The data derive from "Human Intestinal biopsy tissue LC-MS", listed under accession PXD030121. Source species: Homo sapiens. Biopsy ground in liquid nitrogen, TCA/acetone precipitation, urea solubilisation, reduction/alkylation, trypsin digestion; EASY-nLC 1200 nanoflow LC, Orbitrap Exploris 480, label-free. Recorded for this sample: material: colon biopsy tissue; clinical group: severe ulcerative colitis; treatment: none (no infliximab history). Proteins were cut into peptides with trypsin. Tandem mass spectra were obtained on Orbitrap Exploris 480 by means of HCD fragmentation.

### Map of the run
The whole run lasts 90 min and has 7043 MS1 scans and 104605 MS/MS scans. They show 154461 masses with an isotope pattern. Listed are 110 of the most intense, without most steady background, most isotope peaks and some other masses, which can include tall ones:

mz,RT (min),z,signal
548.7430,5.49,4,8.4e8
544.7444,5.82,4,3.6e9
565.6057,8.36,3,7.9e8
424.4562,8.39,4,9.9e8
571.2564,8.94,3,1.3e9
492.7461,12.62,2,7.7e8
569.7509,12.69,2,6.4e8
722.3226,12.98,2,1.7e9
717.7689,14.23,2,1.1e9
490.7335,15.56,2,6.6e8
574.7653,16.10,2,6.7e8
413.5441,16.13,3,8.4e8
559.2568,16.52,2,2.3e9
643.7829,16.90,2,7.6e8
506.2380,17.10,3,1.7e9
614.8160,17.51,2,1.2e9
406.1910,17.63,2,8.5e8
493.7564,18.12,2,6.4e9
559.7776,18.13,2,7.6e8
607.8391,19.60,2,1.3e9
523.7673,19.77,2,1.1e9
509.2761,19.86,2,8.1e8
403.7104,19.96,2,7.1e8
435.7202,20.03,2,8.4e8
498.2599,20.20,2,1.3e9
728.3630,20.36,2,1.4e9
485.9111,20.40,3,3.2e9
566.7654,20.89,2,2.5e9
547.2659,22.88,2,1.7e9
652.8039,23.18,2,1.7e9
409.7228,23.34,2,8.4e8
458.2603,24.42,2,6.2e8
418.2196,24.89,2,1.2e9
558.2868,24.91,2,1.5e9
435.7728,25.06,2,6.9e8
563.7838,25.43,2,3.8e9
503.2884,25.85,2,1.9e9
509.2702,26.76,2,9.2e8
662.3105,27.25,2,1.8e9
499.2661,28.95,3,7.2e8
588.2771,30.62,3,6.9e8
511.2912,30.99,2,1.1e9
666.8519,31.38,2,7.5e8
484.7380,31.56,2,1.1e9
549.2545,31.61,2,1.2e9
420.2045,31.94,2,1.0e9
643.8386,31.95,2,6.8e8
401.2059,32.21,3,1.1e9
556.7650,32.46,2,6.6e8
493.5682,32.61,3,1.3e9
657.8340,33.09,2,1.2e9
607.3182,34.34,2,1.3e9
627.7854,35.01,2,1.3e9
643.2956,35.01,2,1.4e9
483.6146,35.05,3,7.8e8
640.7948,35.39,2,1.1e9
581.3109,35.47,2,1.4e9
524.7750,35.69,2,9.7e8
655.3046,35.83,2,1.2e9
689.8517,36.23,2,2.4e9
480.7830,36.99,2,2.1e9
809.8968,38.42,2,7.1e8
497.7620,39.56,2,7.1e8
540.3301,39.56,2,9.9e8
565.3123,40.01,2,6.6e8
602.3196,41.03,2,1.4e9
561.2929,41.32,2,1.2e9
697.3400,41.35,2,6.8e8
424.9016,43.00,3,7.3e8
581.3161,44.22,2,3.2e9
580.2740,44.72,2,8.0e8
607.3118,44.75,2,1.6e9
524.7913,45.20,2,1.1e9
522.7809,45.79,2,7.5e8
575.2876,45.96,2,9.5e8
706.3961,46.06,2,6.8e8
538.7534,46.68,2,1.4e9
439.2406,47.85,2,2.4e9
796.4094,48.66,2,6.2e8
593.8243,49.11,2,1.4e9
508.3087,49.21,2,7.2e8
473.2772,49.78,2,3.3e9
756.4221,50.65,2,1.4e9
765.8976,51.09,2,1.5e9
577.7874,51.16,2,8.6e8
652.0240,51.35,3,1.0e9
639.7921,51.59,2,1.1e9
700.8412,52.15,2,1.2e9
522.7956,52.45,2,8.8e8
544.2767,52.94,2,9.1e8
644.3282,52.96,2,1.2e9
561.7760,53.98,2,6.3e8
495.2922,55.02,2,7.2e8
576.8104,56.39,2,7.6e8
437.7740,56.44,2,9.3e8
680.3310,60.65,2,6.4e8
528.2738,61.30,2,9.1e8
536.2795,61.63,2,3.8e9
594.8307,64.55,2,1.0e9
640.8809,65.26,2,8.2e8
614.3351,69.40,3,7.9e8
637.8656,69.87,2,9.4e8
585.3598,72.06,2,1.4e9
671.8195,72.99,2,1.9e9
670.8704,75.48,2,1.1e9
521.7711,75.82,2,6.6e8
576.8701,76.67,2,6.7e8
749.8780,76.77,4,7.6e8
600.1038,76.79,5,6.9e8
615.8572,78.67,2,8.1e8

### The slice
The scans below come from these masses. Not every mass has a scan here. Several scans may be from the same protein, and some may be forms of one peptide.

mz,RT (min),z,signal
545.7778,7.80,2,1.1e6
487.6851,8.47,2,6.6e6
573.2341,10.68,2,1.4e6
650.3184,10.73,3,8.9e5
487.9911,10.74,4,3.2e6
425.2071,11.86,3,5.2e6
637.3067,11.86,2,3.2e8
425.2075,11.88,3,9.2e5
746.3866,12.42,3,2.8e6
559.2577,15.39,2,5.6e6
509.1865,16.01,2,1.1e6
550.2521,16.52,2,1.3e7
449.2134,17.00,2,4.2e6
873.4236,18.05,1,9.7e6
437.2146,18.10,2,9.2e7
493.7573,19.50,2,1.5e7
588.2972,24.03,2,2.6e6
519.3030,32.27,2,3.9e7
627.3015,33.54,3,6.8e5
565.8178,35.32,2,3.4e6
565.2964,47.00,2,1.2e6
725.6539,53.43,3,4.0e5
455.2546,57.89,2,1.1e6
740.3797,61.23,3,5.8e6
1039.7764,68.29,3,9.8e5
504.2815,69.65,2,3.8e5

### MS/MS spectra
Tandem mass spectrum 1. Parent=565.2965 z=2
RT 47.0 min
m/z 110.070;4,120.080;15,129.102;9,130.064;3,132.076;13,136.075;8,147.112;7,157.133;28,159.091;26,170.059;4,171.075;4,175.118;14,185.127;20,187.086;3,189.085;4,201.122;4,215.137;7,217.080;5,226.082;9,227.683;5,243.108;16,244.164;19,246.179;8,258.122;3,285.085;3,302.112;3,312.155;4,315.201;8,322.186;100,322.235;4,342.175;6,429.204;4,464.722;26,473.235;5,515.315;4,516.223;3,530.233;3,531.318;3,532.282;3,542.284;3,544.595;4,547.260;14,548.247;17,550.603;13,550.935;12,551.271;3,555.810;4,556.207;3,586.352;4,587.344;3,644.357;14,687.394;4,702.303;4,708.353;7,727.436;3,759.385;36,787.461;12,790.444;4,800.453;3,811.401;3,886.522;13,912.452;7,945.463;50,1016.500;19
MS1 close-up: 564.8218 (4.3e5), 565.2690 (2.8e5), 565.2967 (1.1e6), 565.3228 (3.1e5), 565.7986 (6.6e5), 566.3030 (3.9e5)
Fragment assignments: 147.112 y1+ +K, 244.164 y2+ +P, 315.201 y3+ +A, 515.315 y5+ +SL, 644.357 y6+ +E, 759.385 y7+ +D, 945.463 y8+ +W, 473.235 y8++, 1016.500 y9+ +A, 185.127 b2+ +LA, 702.303 b6+, 129.102 y1-H2O+, 464.722 y8-NH3++, 157.133 a2+, 159.091 imm(W)
Top hit: LAWDESLAPK
ID confidence: 99%
Source protein: Neutrophil defensin 1 (DEFA1, P59665) (or a close relative)

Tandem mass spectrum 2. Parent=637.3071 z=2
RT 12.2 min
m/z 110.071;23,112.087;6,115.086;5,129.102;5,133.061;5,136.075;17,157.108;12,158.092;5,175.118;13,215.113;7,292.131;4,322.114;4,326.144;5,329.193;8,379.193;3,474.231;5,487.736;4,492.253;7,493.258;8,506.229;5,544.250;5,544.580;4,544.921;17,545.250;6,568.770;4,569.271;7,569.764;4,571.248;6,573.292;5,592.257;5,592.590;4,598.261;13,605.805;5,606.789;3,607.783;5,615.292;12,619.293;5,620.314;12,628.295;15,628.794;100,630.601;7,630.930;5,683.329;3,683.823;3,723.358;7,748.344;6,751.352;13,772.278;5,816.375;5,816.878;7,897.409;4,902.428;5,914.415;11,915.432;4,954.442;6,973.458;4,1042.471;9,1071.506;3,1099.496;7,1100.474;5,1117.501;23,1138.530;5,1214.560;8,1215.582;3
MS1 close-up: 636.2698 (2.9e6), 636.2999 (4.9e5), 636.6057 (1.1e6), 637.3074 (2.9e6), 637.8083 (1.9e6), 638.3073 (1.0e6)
Fragment assignments: 175.118 y1+ +R, 954.442 y8+, 1117.501 y9+ +Y, 751.352 b6+, 914.415 b7+ +Y, 1042.471 b8+ +Q, 1099.496 b9+ +G, 157.108 y1-H2O+, 158.092 y1-NH3+, 215.113 y2-NH3+, 506.229 y4-NH3+, 1100.474 y9-NH3+, 723.358 a6+, 1071.506 a9+, 628.295 precursor-H2O++, 628.794 precursor-NH3++, 112.087 imm(R-NH3), 136.075 imm(Y)
Top hit: RYGTC[+57.0215]IYQGR
ID confidence: 99%
Source protein: Neutrophil defensin 1 (DEFA1, P59665) (or a close relative)

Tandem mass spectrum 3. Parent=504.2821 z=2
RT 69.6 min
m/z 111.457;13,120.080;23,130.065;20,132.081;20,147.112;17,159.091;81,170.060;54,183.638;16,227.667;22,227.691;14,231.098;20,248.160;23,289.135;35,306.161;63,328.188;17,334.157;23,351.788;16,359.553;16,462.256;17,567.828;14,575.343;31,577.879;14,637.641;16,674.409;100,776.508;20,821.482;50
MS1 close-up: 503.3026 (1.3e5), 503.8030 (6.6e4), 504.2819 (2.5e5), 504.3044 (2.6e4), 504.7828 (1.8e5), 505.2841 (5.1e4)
Fragment assignments: 147.112 y1+ +K, 248.160 y2+ +T, 462.256 y4+ +DV, 575.343 y5+ +L, 674.409 y6+ +V, 821.482 y7+ +F, 334.157 b2+ +WF, 306.161 a2+, 328.188 internal VLD, 120.080 imm(F), 159.091 imm(W)
Top hit: WFVLDVTK
ID confidence: 99%
Source protein: Myotubularin-related protein 13 (SBF2, Q86WG5)

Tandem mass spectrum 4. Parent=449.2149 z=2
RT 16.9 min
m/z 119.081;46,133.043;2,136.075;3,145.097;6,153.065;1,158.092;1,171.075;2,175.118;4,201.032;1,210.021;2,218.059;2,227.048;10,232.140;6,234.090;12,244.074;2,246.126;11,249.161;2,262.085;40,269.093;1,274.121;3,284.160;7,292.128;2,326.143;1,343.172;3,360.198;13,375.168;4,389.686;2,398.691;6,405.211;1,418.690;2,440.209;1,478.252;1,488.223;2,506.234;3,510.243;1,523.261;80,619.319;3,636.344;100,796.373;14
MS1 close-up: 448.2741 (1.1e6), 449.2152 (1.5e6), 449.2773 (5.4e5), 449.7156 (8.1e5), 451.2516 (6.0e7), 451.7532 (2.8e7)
Fragment assignments: 175.118 y1+ +R, 232.140 y2+ +G, 360.198 y3+ +Q, 523.261 y4+ +Y, 636.344 y5+ +I, 796.373 y6+ +C[+57.0215], 398.691 y6++, 262.085 b2+ +TC[+57.0215], 375.168 b3+ +I, 158.092 y1-NH3+, 343.172 y3-NH3+, 506.234 y4-NH3+, 619.319 y5-NH3+, 244.074 b2-H2O+, 234.090 a2+, 440.209 precursor-H2O++, 246.126 internal C[+57.0215]I-CO, 274.121 internal C[+57.0215]I, 292.128 internal YQ, 405.211 internal IYQ, 133.043 imm(C(cam)), 136.075 imm(Y)
Top hit: TC[+57.0215]IYQGR
ID confidence: 99%
Source protein: Neutrophil defensin 1 (DEFA1, P59665) (or a close relative)

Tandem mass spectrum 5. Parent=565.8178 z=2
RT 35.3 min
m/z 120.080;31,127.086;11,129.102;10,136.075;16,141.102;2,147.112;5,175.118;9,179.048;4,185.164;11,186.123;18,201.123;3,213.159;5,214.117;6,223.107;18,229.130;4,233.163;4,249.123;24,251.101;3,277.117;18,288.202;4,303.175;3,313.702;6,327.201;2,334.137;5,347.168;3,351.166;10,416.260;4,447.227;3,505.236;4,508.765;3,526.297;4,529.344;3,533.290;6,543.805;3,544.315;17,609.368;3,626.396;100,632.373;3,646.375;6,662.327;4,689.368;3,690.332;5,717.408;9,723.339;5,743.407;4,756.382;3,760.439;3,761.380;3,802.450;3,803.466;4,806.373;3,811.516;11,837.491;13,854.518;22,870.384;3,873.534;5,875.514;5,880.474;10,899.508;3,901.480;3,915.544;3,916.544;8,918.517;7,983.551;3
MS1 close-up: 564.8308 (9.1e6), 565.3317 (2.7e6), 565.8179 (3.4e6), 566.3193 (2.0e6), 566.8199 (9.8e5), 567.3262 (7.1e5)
Fragment assignments: 175.118 y1+ +R, 303.175 y2+ +Q, 416.260 y3+ +L, 529.344 y4+ +L, 626.396 y5+ +P, 313.702 y5++, 854.518 y7+ +GK[+43.0058], 983.551 y8+ +E, 277.117 b2+ +FE, 334.137 b3+ +G, 505.236 b4+ +K[+43.0058], 609.368 y5-NH3+, 837.491 y7-NH3+, 249.123 a2+, 229.130 internal GK[+43.0058], 120.080 imm(F)
Top hit: FEGK[+43.0058]PLLQR
ID confidence: 90%
Source protein: BolA-like protein 2 (BOLA2, Q9H3K6)

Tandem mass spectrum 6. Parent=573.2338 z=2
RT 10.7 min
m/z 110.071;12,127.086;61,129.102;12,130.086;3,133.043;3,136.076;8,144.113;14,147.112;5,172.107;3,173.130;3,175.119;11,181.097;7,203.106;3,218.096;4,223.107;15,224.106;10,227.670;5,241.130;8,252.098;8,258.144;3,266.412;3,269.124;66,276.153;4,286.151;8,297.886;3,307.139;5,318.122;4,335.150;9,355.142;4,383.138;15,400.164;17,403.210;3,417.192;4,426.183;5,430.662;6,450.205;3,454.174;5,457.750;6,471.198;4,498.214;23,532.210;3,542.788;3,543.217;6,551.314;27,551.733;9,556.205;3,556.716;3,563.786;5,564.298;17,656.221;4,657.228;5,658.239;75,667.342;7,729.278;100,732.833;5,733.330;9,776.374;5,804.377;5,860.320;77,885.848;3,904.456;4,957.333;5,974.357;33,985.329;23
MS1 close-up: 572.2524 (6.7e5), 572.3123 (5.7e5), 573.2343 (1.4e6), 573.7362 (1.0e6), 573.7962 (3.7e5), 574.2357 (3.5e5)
Fragment assignments: 175.119 y1+ +R, 335.150 y2+ +C[+57.0215], 498.214 y3+ +Y, 658.239 y4+ +C[+57.0215], 729.278 y5+ +A, 860.320 y6+ +M, 430.662 y6++, 974.357 y7+ +N, 286.151 b2+ +K[+43.0058]N, 417.192 b3+ +M, 318.122 y2-NH3+, 957.333 y7-NH3+, 269.124 b2-NH3+, 400.164 b3-NH3+, 471.198 b4-NH3+, 144.113 a1+, 133.043 imm(C(cam)), 136.076 imm(Y)
Top hit: K[+43.0058]NMAC[+57.0215]YC[+57.0215]R
ID confidence: 80%
Also possible: [+43.0058]-KNMAC[+57.0215]YC[+57.0215]R (5%)
Source protein: Neutrophil defensin 1 (DEFA1, P59665)

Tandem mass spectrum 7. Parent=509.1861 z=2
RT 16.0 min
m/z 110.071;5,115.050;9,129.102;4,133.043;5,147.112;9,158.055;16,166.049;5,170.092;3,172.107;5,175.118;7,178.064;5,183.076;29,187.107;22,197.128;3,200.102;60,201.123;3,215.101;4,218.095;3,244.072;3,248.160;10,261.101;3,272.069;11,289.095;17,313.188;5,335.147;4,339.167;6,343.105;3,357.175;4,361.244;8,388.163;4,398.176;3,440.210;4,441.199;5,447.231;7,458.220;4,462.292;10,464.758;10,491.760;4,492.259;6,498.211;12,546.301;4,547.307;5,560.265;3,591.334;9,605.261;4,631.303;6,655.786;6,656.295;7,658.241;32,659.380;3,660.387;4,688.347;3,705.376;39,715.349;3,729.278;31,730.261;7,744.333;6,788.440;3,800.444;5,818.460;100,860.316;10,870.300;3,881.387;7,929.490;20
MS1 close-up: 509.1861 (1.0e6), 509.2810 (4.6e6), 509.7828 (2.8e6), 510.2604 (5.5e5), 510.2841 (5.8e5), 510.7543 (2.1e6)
Fragment assignments: 175.118 y1+ +R, 335.147 y2+ +C[+57.0215], 498.211 y3+ +Y, 658.241 y4+ +C[+57.0215], 729.278 y5+ +A, 860.316 y6+ +M, 158.055 b1+ +[+43.0058]-N, 289.095 b2+ +M, 272.069 b2-NH3+, 343.105 b3-NH3+, 261.101 a2+, 133.043 imm(C(cam))
Top hit: [+43.0058]-NMAC[+57.0215]YC[+57.0215]R
ID confidence: 80%
Source protein: Neutrophil defensin 1 (DEFA1, P59665), if the peptide is right

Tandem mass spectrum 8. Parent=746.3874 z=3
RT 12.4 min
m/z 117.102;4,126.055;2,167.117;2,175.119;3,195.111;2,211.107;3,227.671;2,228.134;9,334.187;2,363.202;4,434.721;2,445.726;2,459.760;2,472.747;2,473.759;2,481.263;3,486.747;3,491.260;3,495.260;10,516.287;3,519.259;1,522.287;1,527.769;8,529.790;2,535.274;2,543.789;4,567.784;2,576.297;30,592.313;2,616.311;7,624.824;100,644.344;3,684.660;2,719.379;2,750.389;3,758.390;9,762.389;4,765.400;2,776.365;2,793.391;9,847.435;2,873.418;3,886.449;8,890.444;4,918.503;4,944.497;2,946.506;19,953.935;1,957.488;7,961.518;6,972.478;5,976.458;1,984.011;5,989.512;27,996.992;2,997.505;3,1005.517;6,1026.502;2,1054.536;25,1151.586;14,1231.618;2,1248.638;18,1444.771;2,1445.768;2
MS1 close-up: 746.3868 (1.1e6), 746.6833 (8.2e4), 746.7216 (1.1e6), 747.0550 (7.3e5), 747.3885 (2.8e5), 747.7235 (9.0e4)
Fragment assignments: 175.119 y1+ +R, 516.287 y4+ +NQV, 644.344 y5+ +Q, 758.390 y6+ +N, 886.449 y7+ +Q, 957.488 y8+ +A, 1054.536 y9+ +P, 527.769 y9++, 1151.586 y10+ +P, 576.297 y10++, 1248.638 y11+ +P, 624.824 y11++, 1444.771 y13+ +PV, 1005.517 y17++, 228.134 b2+ +VQ, 793.391 b6+, 890.444 b7+ +P, 445.726 b7++, 989.512 b8+ +V, 495.260 b8++, 543.789 b9++ +P, 592.313 b10++ +P, 519.259 y9-NH3++, 567.784 y10-NH3++, 1231.618 y11-NH3+, 616.311 y11-NH3++, 996.992 y17-NH3++, 211.107 b2-NH3+, 776.365 b6-NH3+, 873.418 b7-NH3+, 972.478 b8-NH3+, 486.747 b8-NH3++, 535.274 b9-NH3++, 765.400 a6+, 961.518 a8+, 167.117 internal PP-CO, 195.111 internal PP, 334.187 internal HPV, 363.202 internal PPPA, 491.260 internal PPPAQ, 1445.768 y13+ M+1
Top hit: VQEK[+43.0058]QHPVPPPAQNQNQVR
ID confidence: 85%
Source protein: Zyxin (ZYX, Q15942)

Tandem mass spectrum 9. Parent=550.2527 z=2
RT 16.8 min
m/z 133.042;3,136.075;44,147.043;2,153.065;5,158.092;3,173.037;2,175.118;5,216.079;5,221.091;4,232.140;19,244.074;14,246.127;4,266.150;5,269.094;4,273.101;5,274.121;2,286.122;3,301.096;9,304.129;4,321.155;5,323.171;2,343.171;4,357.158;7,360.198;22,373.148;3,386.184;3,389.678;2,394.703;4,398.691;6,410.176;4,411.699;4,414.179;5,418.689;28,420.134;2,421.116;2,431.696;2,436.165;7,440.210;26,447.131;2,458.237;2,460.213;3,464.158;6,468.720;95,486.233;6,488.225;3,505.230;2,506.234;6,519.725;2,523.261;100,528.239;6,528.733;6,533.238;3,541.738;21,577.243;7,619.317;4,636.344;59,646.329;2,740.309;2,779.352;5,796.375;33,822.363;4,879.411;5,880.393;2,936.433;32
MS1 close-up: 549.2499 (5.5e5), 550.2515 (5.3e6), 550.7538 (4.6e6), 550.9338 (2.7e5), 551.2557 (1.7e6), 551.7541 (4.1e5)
Compared with scan 2, the neutral mass is about 174.11 Da lighter. Recurring here: that scan's y1+. Shifted by that mass: that scan's b6+ to 577.243 (b5+ here), b7+ to 740.309 (b6+ here).
Fragment assignments: 175.118 y1+ +R, 232.140 y2+ +G, 360.198 y3+ +Q, 523.261 y4+ +Y, 636.344 y5+ +I, 796.375 y6+ +C[+57.0215], 398.691 y6++, 879.411 y7+ +T[-18.0106], 440.210 y7++, 936.433 y8+ +G, 468.720 y8++, 221.091 b2+ +YG, 304.129 b3+ +T[-18.0106], 464.158 b4+ +C[+57.0215], 577.243 b5+ +I, 740.309 b6+ +Y, 158.092 y1-NH3+, 343.171 y3-NH3+, 506.234 y4-NH3+, 619.317 y5-NH3+, 779.352 y6-NH3+, 431.696 y7-NH3++, 436.165 a4+, 541.738 precursor-NH3++, 216.079 internal T[-18.0106]C[+57.0215]-CO, 244.074 internal T[-18.0106]C[+57.0215], 246.127 internal C[+57.0215]I-CO, 274.121 internal C[+57.0215]I, 301.096 internal GT[-18.0106]C[+57.0215], 357.158 internal T[-18.0106]C[+57.0215]I, 414.179 internal GT[-18.0106]C[+57.0215]I, 133.042 imm(C(cam)), 136.075 imm(Y)
Top hit: YGT[-18.0106]C[+57.0215]IYQGR
ID confidence: 90%
Source protein: Neutrophil defensin 1 (DEFA1, P59665) (or a close relative)

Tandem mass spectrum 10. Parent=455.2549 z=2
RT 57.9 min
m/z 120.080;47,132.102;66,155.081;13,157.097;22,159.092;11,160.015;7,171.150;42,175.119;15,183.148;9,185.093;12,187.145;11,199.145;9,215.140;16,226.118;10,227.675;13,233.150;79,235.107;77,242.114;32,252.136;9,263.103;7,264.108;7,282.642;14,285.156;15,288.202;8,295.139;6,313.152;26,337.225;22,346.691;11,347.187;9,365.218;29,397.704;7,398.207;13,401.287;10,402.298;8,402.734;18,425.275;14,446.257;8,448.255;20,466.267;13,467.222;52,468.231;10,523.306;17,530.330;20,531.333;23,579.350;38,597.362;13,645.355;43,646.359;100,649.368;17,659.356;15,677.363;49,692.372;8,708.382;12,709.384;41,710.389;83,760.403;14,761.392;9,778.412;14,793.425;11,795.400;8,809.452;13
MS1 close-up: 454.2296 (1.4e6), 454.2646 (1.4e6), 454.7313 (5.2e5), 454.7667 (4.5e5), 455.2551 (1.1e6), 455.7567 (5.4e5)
Fragment assignments: 132.102 y1+ +L, 233.150 y2+ +T, 597.362 y6+, 185.093 b2+ +SP, 242.114 b3+ +G, 313.152 b4+ +A, 467.222 b6+ +PG, 677.363 b8+ +PL, 778.412 b9+ +T, 215.140 y2-H2O+, 425.275 y4-H2O+, 579.350 y6-H2O+, 295.139 b4-H2O+, 659.356 b8-H2O+, 760.403 b9-H2O+, 157.097 a2+, 285.156 a4+, 649.368 a8+, 226.118 internal PGA, 252.136 internal PGP, 365.218 internal PGPL, 466.267 internal PGPLT
Top hit: SPGAPGPLTL
ID confidence: 99%
Source protein: Zyxin (ZYX, Q15942)

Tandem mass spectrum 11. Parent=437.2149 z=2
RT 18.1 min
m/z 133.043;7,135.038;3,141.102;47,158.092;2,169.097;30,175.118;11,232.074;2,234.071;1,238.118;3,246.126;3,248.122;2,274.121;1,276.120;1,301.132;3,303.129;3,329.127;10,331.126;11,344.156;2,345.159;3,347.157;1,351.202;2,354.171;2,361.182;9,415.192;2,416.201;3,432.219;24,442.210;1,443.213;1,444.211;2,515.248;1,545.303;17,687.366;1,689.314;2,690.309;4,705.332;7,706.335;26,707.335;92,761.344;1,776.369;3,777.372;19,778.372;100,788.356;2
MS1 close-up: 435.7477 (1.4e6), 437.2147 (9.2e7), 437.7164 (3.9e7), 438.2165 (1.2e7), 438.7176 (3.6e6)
Fragment assignments: 175.118 y1+ +R, 361.182 y3+ +GE, 432.219 y4+ +A, 545.303 y5+ +I, 705.332 y6+ +C[+57.0215], 776.369 y7+ +A, 169.097 b2+ +PA, 329.127 b3+ +C[+57.0215], 442.210 b4+ +I, 158.092 y1-NH3+, 344.156 y3-NH3+, 415.192 y4-NH3+, 141.102 a2+, 301.132 a3+, 345.159 internal AC[+57.0215]I, 133.043 imm(C(cam))
Top hit: PAC[+57.0215]IAGER
ID confidence: 99%
Source protein: Neutrophil defensin 1 (DEFA1, P59665) (or a close relative)

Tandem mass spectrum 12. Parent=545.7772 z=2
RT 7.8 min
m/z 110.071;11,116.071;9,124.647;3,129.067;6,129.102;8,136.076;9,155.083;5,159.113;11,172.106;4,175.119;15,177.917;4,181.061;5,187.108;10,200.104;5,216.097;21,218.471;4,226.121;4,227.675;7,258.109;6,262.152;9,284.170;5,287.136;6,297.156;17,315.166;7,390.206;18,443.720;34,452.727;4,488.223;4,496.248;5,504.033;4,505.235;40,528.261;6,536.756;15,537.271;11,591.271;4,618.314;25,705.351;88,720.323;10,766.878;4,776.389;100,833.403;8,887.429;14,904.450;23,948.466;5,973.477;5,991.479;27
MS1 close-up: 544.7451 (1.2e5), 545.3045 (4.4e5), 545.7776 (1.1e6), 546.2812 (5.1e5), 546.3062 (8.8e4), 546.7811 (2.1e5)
Fragment assignments: 175.119 y1+ +R, 262.152 y2+ +S, 390.206 y3+ +Q, 505.235 y4+ +D, 618.314 y5+ +I, 705.351 y6+ +S, 776.389 y7+ +A, 904.450 y8+ +Q, 452.727 y8++, 991.479 y9+ +S, 496.248 y9++, 187.108 b2+ +VS, 315.166 b3+ +Q, 887.429 y8-NH3+, 443.720 y8-H2O++, 973.477 y9-H2O+, 297.156 b3-H2O+, 159.113 a2+, 537.271 precursor-NH3++, 172.106 internal QA-CO, 200.104 internal QA, 216.097 internal SQ, 287.136 internal SQA
Top hit: VSQASIDQSR
ID confidence: 99%
Source protein: Prostaglandin G/H synthase 2 (PTGS2, P35354)

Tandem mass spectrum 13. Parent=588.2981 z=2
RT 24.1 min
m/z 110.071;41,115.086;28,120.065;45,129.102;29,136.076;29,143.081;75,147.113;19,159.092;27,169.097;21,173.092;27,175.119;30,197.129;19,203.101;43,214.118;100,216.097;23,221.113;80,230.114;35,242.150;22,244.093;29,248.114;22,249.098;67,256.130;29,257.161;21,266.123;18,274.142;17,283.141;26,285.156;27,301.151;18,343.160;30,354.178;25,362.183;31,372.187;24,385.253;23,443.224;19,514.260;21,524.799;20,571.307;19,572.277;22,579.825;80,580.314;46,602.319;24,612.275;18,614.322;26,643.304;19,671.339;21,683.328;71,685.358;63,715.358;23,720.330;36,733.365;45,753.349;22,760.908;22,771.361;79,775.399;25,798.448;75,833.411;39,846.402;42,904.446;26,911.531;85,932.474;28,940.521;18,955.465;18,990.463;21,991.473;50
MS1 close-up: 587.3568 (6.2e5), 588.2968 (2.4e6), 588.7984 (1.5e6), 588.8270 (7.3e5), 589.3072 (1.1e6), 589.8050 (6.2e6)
Fragment assignments: 120.065 y1+ +T, 221.113 y2+ +T, 733.365 y8+, 143.081 b2+ +AA, 214.118 b3+ +A, 285.156 b4+ +A, 372.187 b5+ +S, 443.224 b6+ +A, 514.260 b7+ +A, 643.304 b8+ +E, 771.361 b10+ +AG, 203.101 y2-H2O+, 274.142 y3-H2O+, 715.358 y8-H2O+, 354.178 b5-H2O+, 753.349 b10-H2O+, 115.086 a2+, 257.161 a4+, 230.114 internal AAS, 242.150 internal AGI, 301.151 internal AAAS, 343.160 internal AAEA
Top hit: AAAASAAEAGIATT
ID confidence: 99%
Source protein: 26S proteasome non-ATPase regulatory subunit 4 (PSMD4, P55036) (or a close relative)

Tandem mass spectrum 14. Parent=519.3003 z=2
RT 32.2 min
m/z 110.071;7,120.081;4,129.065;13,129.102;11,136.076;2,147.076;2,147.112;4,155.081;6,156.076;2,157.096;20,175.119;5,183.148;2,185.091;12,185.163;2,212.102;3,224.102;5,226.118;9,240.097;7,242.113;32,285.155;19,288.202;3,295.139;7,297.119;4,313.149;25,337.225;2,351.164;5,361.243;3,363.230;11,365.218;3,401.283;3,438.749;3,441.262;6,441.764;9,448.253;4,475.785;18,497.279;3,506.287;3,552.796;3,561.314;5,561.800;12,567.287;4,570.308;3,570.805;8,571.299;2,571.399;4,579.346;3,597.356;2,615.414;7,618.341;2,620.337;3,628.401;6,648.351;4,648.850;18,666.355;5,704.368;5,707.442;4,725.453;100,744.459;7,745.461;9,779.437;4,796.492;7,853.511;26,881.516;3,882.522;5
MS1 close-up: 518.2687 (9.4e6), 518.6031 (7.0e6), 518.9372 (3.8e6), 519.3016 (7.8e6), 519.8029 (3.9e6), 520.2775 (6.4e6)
Against scan 10, the neutral mass is about 128.09 Da heavier. Recurring here: scan 10's b2+, b3+ and b4+. Moved by the same mass: scan 10's y2+ to 361.243 (y3+ here), y6+ to 725.453 (y7+ here).
Fragment assignments: 147.112 y1+ +K, 361.243 y3+ +TL, 628.401 y6+ +GPL, 725.453 y7+ +P, 363.230 y7++, 796.492 y8+ +A, 853.511 y9+ +G, 475.785 y10++ +P, 185.091 b2+ +SP, 242.113 b3+ +G, 313.149 b4+ +A, 129.102 y1-H2O+, 707.442 y7-H2O+, 224.102 b3-H2O+, 295.139 b4-H2O+, 157.096 a2+, 285.155 a4+, 129.065 internal GA, 155.081 internal PG, 226.118 internal PGA, 365.218 internal PGPL, 579.346 internal PGPLTL
Top hit: SPGAPGPLTLK
ID confidence: 99%
Source protein: Zyxin (ZYX, Q15942)

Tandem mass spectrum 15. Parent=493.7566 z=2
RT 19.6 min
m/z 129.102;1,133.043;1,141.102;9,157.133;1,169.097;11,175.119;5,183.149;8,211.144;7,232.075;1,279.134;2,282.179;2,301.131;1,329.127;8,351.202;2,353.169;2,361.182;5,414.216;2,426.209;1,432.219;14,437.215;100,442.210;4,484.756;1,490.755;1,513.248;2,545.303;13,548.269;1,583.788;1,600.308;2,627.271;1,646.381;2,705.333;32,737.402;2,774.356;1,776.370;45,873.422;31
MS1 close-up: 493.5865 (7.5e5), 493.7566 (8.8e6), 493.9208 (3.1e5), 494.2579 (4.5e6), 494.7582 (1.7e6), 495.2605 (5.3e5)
Compared with scan 11, the neutral mass is about 113.08 Da heavier. Recurring here: that scan's y1+, y3+, y4+, y5+, y6+ and y7+. Moved by the same mass: scan 11's b2+ to 282.179 (b3+ here), b3+ to 442.210 (b4+ here).
Fragment assignments: 175.119 y1+ +R, 361.182 y3+ +GE, 432.219 y4+ +A, 545.303 y5+ +I, 705.333 y6+ +C[+57.0215], 353.169 y6++, 776.370 y7+ +A, 873.422 y8+ +P, 437.215 y8++, 211.144 b2+ +IP, 282.179 b3+ +A, 442.210 b4+ +C[+57.0215], 183.149 a2+, 414.216 a4+, 484.756 precursor-H2O++, 141.102 internal PA-CO, 169.097 internal PA, 232.075 internal AC[+57.0215], 329.127 internal PAC[+57.0215], 513.248 internal PAC[+57.0215]IA, 133.043 imm(C(cam))
Top hit: IPAC[+57.0215]IAGER
ID confidence: 99%
Source protein: Neutrophil defensin 1 (DEFA1, P59665) (or a close relative)

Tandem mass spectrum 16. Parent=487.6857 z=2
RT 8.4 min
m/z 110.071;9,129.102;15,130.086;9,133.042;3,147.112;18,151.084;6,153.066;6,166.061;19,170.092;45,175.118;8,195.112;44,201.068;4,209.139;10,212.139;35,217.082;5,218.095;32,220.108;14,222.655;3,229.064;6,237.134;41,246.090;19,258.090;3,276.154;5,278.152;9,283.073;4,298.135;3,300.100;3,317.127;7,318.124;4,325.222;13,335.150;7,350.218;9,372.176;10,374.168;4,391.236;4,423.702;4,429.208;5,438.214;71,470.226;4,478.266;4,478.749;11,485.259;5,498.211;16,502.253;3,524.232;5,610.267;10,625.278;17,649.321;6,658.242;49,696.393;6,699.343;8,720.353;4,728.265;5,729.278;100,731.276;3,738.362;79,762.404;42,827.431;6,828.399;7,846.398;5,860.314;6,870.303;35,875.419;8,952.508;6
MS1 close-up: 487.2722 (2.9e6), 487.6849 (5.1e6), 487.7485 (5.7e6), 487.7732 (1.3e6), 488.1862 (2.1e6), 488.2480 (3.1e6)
Fragment assignments: 175.118 y1+ +R, 335.150 y2+ +C[+57.0215], 498.211 y3+ +Y, 658.242 y4+ +C[+57.0215], 729.278 y5+ +A, 860.314 y6+ +M, 246.090 b2+ +NM, 317.127 b3+ +A, 318.124 y2-NH3+, 229.064 b2-NH3+, 300.100 b3-NH3+, 218.095 a2+, 133.042 imm(C(cam))
Top hit: NMAC[+57.0215]YC[+57.0215]R
ID confidence: 99%
Source protein: Neutrophil defensin 1 (DEFA1, P59665)

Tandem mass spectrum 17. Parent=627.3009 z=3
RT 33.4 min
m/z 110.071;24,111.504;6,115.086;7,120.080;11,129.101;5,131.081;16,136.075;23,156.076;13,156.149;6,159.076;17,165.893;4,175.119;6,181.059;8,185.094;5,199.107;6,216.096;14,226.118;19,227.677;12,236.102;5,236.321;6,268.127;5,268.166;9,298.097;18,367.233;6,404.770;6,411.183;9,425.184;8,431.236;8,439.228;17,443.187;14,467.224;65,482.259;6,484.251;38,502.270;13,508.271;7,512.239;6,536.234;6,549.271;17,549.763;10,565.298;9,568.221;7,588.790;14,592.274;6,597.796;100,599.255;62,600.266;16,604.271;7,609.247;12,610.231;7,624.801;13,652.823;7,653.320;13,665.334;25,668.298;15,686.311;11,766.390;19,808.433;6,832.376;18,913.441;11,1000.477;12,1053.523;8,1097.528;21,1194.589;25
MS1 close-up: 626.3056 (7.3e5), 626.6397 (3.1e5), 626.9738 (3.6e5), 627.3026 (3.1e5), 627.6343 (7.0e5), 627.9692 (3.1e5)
Fragment assignments: 175.119 y1+ +R, 431.236 y3+ +QQ, 502.270 y4+ +A, 665.334 y5+ +Y, 766.390 y6+ +T, 913.441 y7+ +F, 1000.477 y8+ +S, 1097.528 y9+ +P, 549.271 y9++, 1194.589 y10+ +P, 597.796 y10++, 159.076 b2+ +SA, 216.096 b3+ +G, 686.311 b8+, 588.790 y10-H2O++, 652.823 y11-H2O++, 653.320 y11-NH3++, 443.187 b6-H2O+, 668.298 b8-H2O+, 131.081 a2+, 185.094 internal SP, 226.118 internal PQ, 120.080 imm(F), 136.075 imm(Y)
Top hit: SAGTGSPQPPSFTYAQQR
ID confidence: 99%
Source protein: Zyxin (ZYX, Q15942)

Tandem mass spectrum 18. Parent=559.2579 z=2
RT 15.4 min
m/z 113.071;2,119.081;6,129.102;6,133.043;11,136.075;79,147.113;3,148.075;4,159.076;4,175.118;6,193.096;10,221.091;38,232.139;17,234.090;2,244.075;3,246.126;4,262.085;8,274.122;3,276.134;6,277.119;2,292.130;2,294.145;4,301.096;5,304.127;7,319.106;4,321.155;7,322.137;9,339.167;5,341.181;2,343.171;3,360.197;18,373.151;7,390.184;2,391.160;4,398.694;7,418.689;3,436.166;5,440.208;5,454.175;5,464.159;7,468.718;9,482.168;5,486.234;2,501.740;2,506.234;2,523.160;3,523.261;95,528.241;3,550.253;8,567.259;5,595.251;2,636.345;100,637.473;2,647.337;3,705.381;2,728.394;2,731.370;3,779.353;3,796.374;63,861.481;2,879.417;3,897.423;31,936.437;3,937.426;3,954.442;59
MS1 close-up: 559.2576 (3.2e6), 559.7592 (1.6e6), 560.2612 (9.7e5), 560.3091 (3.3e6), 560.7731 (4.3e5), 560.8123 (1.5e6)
Against scan 9, the neutral mass is about 18.01 Da heavier. Recurring here: that scan's b2+, y1+, y2+, y3+, y4+, y5+, y6+ and y6++. Shifted by that mass: that scan's b3+ to 322.137, b4+ to 482.168, b5+ to 595.251, y7+ to 897.423, y8+ to 954.442.
Fragment assignments: 175.118 y1+ +R, 232.139 y2+ +G, 360.197 y3+ +Q, 523.261 y4+ +Y, 636.345 y5+ +I, 796.374 y6+ +C[+57.0215], 398.694 y6++, 897.423 y7+ +T, 954.442 y8+ +G, 221.091 b2+ +YG, 322.137 b3+ +T, 482.168 b4+ +C[+57.0215], 595.251 b5+ +I, 343.171 y3-NH3+, 506.234 y4-NH3+, 779.353 y6-NH3+, 879.417 y7-H2O+, 440.208 y7-H2O++, 936.437 y8-H2O+, 468.718 y8-H2O++, 304.127 b3-H2O+, 464.159 b4-H2O+, 193.096 a2+, 294.145 a3+, 454.175 a4+, 567.259 a5+, 550.253 precursor-H2O++, 159.076 internal GT, 234.090 internal TC[+57.0215]-CO, 244.075 internal TC[+57.0215]-H2O, 246.126 internal C[+57.0215]I-CO, 262.085 internal TC[+57.0215], 274.122 internal C[+57.0215]I, 292.130 internal YQ, 301.096 internal GTC[+57.0215]-H2O, 319.106 internal GTC[+57.0215], 133.043 imm(C(cam)), 136.075 imm(Y)
Top hit: YGTC[+57.0215]IYQGR
ID confidence: 99%
Source protein: Neutrophil defensin 1 (DEFA1, P59665) (or a close relative)

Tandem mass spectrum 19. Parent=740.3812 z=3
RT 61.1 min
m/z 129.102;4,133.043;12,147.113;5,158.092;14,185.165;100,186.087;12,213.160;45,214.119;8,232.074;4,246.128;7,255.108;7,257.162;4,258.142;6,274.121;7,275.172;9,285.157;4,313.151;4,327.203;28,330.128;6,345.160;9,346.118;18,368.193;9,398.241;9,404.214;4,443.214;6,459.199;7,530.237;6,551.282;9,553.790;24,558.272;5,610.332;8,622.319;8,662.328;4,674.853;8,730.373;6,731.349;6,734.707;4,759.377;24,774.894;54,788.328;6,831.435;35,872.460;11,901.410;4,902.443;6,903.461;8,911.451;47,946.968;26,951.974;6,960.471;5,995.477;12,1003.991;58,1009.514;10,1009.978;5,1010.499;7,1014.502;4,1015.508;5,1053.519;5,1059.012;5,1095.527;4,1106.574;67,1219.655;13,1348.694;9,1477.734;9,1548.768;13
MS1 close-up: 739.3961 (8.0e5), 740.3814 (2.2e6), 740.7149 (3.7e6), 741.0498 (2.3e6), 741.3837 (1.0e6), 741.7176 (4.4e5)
Fragment assignments: 147.113 y1+ +K, 275.172 y2+ +Q, 404.214 y3+ +E, 551.282 y4+ +F, 622.319 y5+ +A, 759.377 y6+ +H, 872.460 y7+ +I, 1009.514 y8+ +H, 1106.574 y9+ +P, 553.790 y9++, 1219.655 y10+ +L, 610.332 y10++, 1348.694 y11+ +E, 674.853 y11++, 1477.734 y12+ +E, 1548.768 y13+ +A, 774.894 y13++, 831.435 y14++ +L, 911.451 y15++ +C[+57.0215], 946.968 y16++ +A, 1003.991 y17++ +N, 1053.519 y18++ +V, 213.160 b2+ +LV, 327.203 b3+ +N, 398.241 b4+ +A, 558.272 b5+ +C[+57.0215], 129.102 y1-H2O+, 257.162 y2-H2O+, 258.142 y2-NH3+, 730.373 y12-H2O++, 902.443 y15-H2O++, 995.477 y17-NH3++, 185.165 a2+, 734.707 precursor-NH3+++, 158.092 internal NA-CO, 186.087 internal NA, 214.119 internal VN, 232.074 internal AC[+57.0215], 246.128 internal C[+57.0215]L-CO, 274.121 internal C[+57.0215]L, 285.157 internal VNA, 330.128 internal AEE, 345.160 internal AC[+57.0215]L, 346.118 internal NAC[+57.0215], 443.214 internal LAEE, 459.199 internal NAC[+57.0215]L, 133.043 imm(C(cam))
Top hit: LVNAC[+57.0215]LAEELPHIHAFEQK
ID confidence: 99%
Source protein: BolA-like protein 2 (BOLA2, Q9H3K6)

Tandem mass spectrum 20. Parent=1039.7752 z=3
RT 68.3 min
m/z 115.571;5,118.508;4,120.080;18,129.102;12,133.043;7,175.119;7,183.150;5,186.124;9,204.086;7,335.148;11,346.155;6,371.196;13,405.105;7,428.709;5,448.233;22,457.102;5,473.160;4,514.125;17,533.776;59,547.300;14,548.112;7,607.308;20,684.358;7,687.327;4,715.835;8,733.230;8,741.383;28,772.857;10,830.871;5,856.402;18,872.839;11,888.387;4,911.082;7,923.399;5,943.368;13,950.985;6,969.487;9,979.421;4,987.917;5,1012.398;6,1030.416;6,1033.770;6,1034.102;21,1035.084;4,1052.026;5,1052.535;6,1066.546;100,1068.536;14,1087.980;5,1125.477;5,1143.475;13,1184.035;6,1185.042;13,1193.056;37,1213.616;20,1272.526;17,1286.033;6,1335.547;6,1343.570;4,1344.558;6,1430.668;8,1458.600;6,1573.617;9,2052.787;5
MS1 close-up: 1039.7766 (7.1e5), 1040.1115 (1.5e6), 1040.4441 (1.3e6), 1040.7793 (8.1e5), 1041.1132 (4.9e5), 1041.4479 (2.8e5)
Fragment assignments: no assignments
Top hit: unknown

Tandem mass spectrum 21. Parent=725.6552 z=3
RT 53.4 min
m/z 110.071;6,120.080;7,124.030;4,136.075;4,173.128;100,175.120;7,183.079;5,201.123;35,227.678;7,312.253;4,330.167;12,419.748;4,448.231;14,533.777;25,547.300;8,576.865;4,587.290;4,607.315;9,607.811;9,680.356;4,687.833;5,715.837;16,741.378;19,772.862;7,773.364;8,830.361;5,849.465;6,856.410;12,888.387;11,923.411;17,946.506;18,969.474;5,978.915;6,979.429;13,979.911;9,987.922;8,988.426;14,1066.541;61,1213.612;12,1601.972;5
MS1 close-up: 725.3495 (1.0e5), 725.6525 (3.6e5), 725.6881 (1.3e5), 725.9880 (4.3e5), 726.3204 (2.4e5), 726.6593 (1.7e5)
Fragment assignments: 175.120 y1+ +R, 448.231 y3+ +LC[+57.0215], 547.300 y4+ +V, 741.378 y6+ +GH, 856.410 y7+ +D, 969.474 y8+ +L, 1066.541 y9+ +P, 533.777 y9++, 1213.612 y10+ +F, 607.315 y10++, 715.837 y12++ +GC[+57.0215], 772.862 y13++ +N, 830.361 y14++ +D, 923.411 y16++ +AD, 987.922 y17++ +E, 201.123 b2+ +SI, 330.167 b3+ +E, 978.915 y17-H2O++, 979.429 y17-NH3++, 173.128 a2+, 110.071 imm(H), 120.080 imm(F), 607.811 y10++ M+1, 773.364 y13++ M+1, 988.426 y17++ M+1
Top hit: SIEADDNGC[+57.0215]FPLDGHVLC[+57.0215]R
ID confidence: 99%
Source protein: Zyxin (ZYX, Q15942)

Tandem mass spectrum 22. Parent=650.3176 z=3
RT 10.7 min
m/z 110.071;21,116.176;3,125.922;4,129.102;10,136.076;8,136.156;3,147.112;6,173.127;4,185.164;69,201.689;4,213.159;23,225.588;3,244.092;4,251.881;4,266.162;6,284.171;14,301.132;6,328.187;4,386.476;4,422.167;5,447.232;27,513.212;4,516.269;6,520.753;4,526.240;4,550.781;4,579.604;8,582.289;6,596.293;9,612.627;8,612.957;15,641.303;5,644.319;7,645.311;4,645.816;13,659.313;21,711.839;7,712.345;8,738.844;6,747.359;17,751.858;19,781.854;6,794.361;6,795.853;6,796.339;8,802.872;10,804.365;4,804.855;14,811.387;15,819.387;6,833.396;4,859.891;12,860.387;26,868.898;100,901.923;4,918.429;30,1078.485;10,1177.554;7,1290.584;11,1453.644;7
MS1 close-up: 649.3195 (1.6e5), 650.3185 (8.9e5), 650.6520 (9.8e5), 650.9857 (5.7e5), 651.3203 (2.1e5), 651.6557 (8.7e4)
Fragment assignments: 147.112 y1+ +K, 284.171 y2+ +H, 447.232 y3+ +Y, 659.313 y5+ +PD, 918.429 y7+ +C[+57.0215]V, 711.839 y11++, 747.359 y12++ +A, 811.387 y13++ +Q, 868.898 y14++ +D, 579.604 y14+++, 612.627 y15+++ +V, 213.159 b2+ +IV, 328.187 b3+ +D, 516.269 b9++, 596.293 b10++ +C[+57.0215], 645.816 b11++ +V, 751.858 b13++ +PD, 833.396 b14++ +Y, 901.923 b15++ +H, 129.102 y1-H2O+, 266.162 y2-H2O+, 641.303 y5-H2O+, 738.844 y12-NH3++, 802.872 y13-NH3++, 859.891 y14-H2O++, 860.387 y14-NH3++, 185.164 a2+, 644.319 precursor-H2O+++, 244.092 internal DQ, 513.212 internal PDYH, 110.071 imm(H), 136.076 imm(Y), 612.957 y15+++ M+1, 712.345 y11++ M+1
Top hit: IVDQANRPHC[+57.0215]VPDYHK
ID confidence: 99%
Source protein: Zyxin (ZYX, Q15942)

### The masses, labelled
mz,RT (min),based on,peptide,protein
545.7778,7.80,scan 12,VSQASIDQSR,PTGS2
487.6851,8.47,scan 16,NMAC[+57.0215]YC[+57.0215]R,DEFA1
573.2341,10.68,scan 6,K[+43.0058]NMAC[+57.0215]YC[+57.0215]R (site uncertain),DEFA1
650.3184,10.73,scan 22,IVDQANRPHC[+57.0215]VPDYHK,ZYX
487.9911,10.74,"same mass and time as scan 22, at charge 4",IVDQANRPHC[+57.0215]VPDYHK,ZYX
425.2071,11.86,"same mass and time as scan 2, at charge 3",RYGTC[+57.0215]IYQGR,DEFA1 (or a close relative)
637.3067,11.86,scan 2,RYGTC[+57.0215]IYQGR,DEFA1 (or a close relative)
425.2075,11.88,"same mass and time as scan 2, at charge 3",RYGTC[+57.0215]IYQGR,DEFA1 (or a close relative)
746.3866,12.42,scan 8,VQEK[+43.0058]QHPVPPPAQNQNQVR,ZYX
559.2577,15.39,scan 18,YGTC[+57.0215]IYQGR,DEFA1 (or a close relative)
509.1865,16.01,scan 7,[+43.0058]-NMAC[+57.0215]YC[+57.0215]R (uncertain),"DEFA1, if the peptide is right"
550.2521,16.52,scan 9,YGT[-18.0106]C[+57.0215]IYQGR,DEFA1 (or a close relative)
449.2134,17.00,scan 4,TC[+57.0215]IYQGR,DEFA1 (or a close relative)
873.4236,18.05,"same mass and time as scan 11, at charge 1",PAC[+57.0215]IAGER,DEFA1 (or a close relative)
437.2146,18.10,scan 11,PAC[+57.0215]IAGER,DEFA1 (or a close relative)
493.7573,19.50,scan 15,IPAC[+57.0215]IAGER,DEFA1 (or a close relative)
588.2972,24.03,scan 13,AAAASAAEAGIATT,PSMD4 (or a close relative)
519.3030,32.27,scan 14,SPGAPGPLTLK,ZYX
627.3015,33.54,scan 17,SAGTGSPQPPSFTYAQQR,ZYX
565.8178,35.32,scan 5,FEGK[+43.0058]PLLQR,BOLA2
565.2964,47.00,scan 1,LAWDESLAPK,DEFA1 (or a close relative)
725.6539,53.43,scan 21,SIEADDNGC[+57.0215]FPLDGHVLC[+57.0215]R,ZYX
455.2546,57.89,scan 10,SPGAPGPLTL,ZYX
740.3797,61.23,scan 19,LVNAC[+57.0215]LAEELPHIHAFEQK,BOLA2
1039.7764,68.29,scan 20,unknown,-
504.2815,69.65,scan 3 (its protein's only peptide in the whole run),WFVLDVTK,SBF2 (rests on one peptide)

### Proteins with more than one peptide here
- Scans 1, 2, 4, 6, 9, 11, 15, 16 and 18: 8 peptides of Neutrophil defensin 1 (DEFA1, P59665). These scans cover residues 47-56 and 62-88 of its 94 residues. 6 of the peptides could also come from a close relative. Scan 7 may belong here too.
- Scans 5 and 19: 2 peptides of BolA-like protein 2 (BOLA2, Q9H3K6). These scans cover residues 44-52 and 55-73 of its 86 residues.
- Scans 8, 10, 14, 17, 21 and 22: 6 peptides of Zyxin (ZYX, Q15942). These scans cover residues 303-320, 325-354, 483-498 and 545-563 of its 572 residues.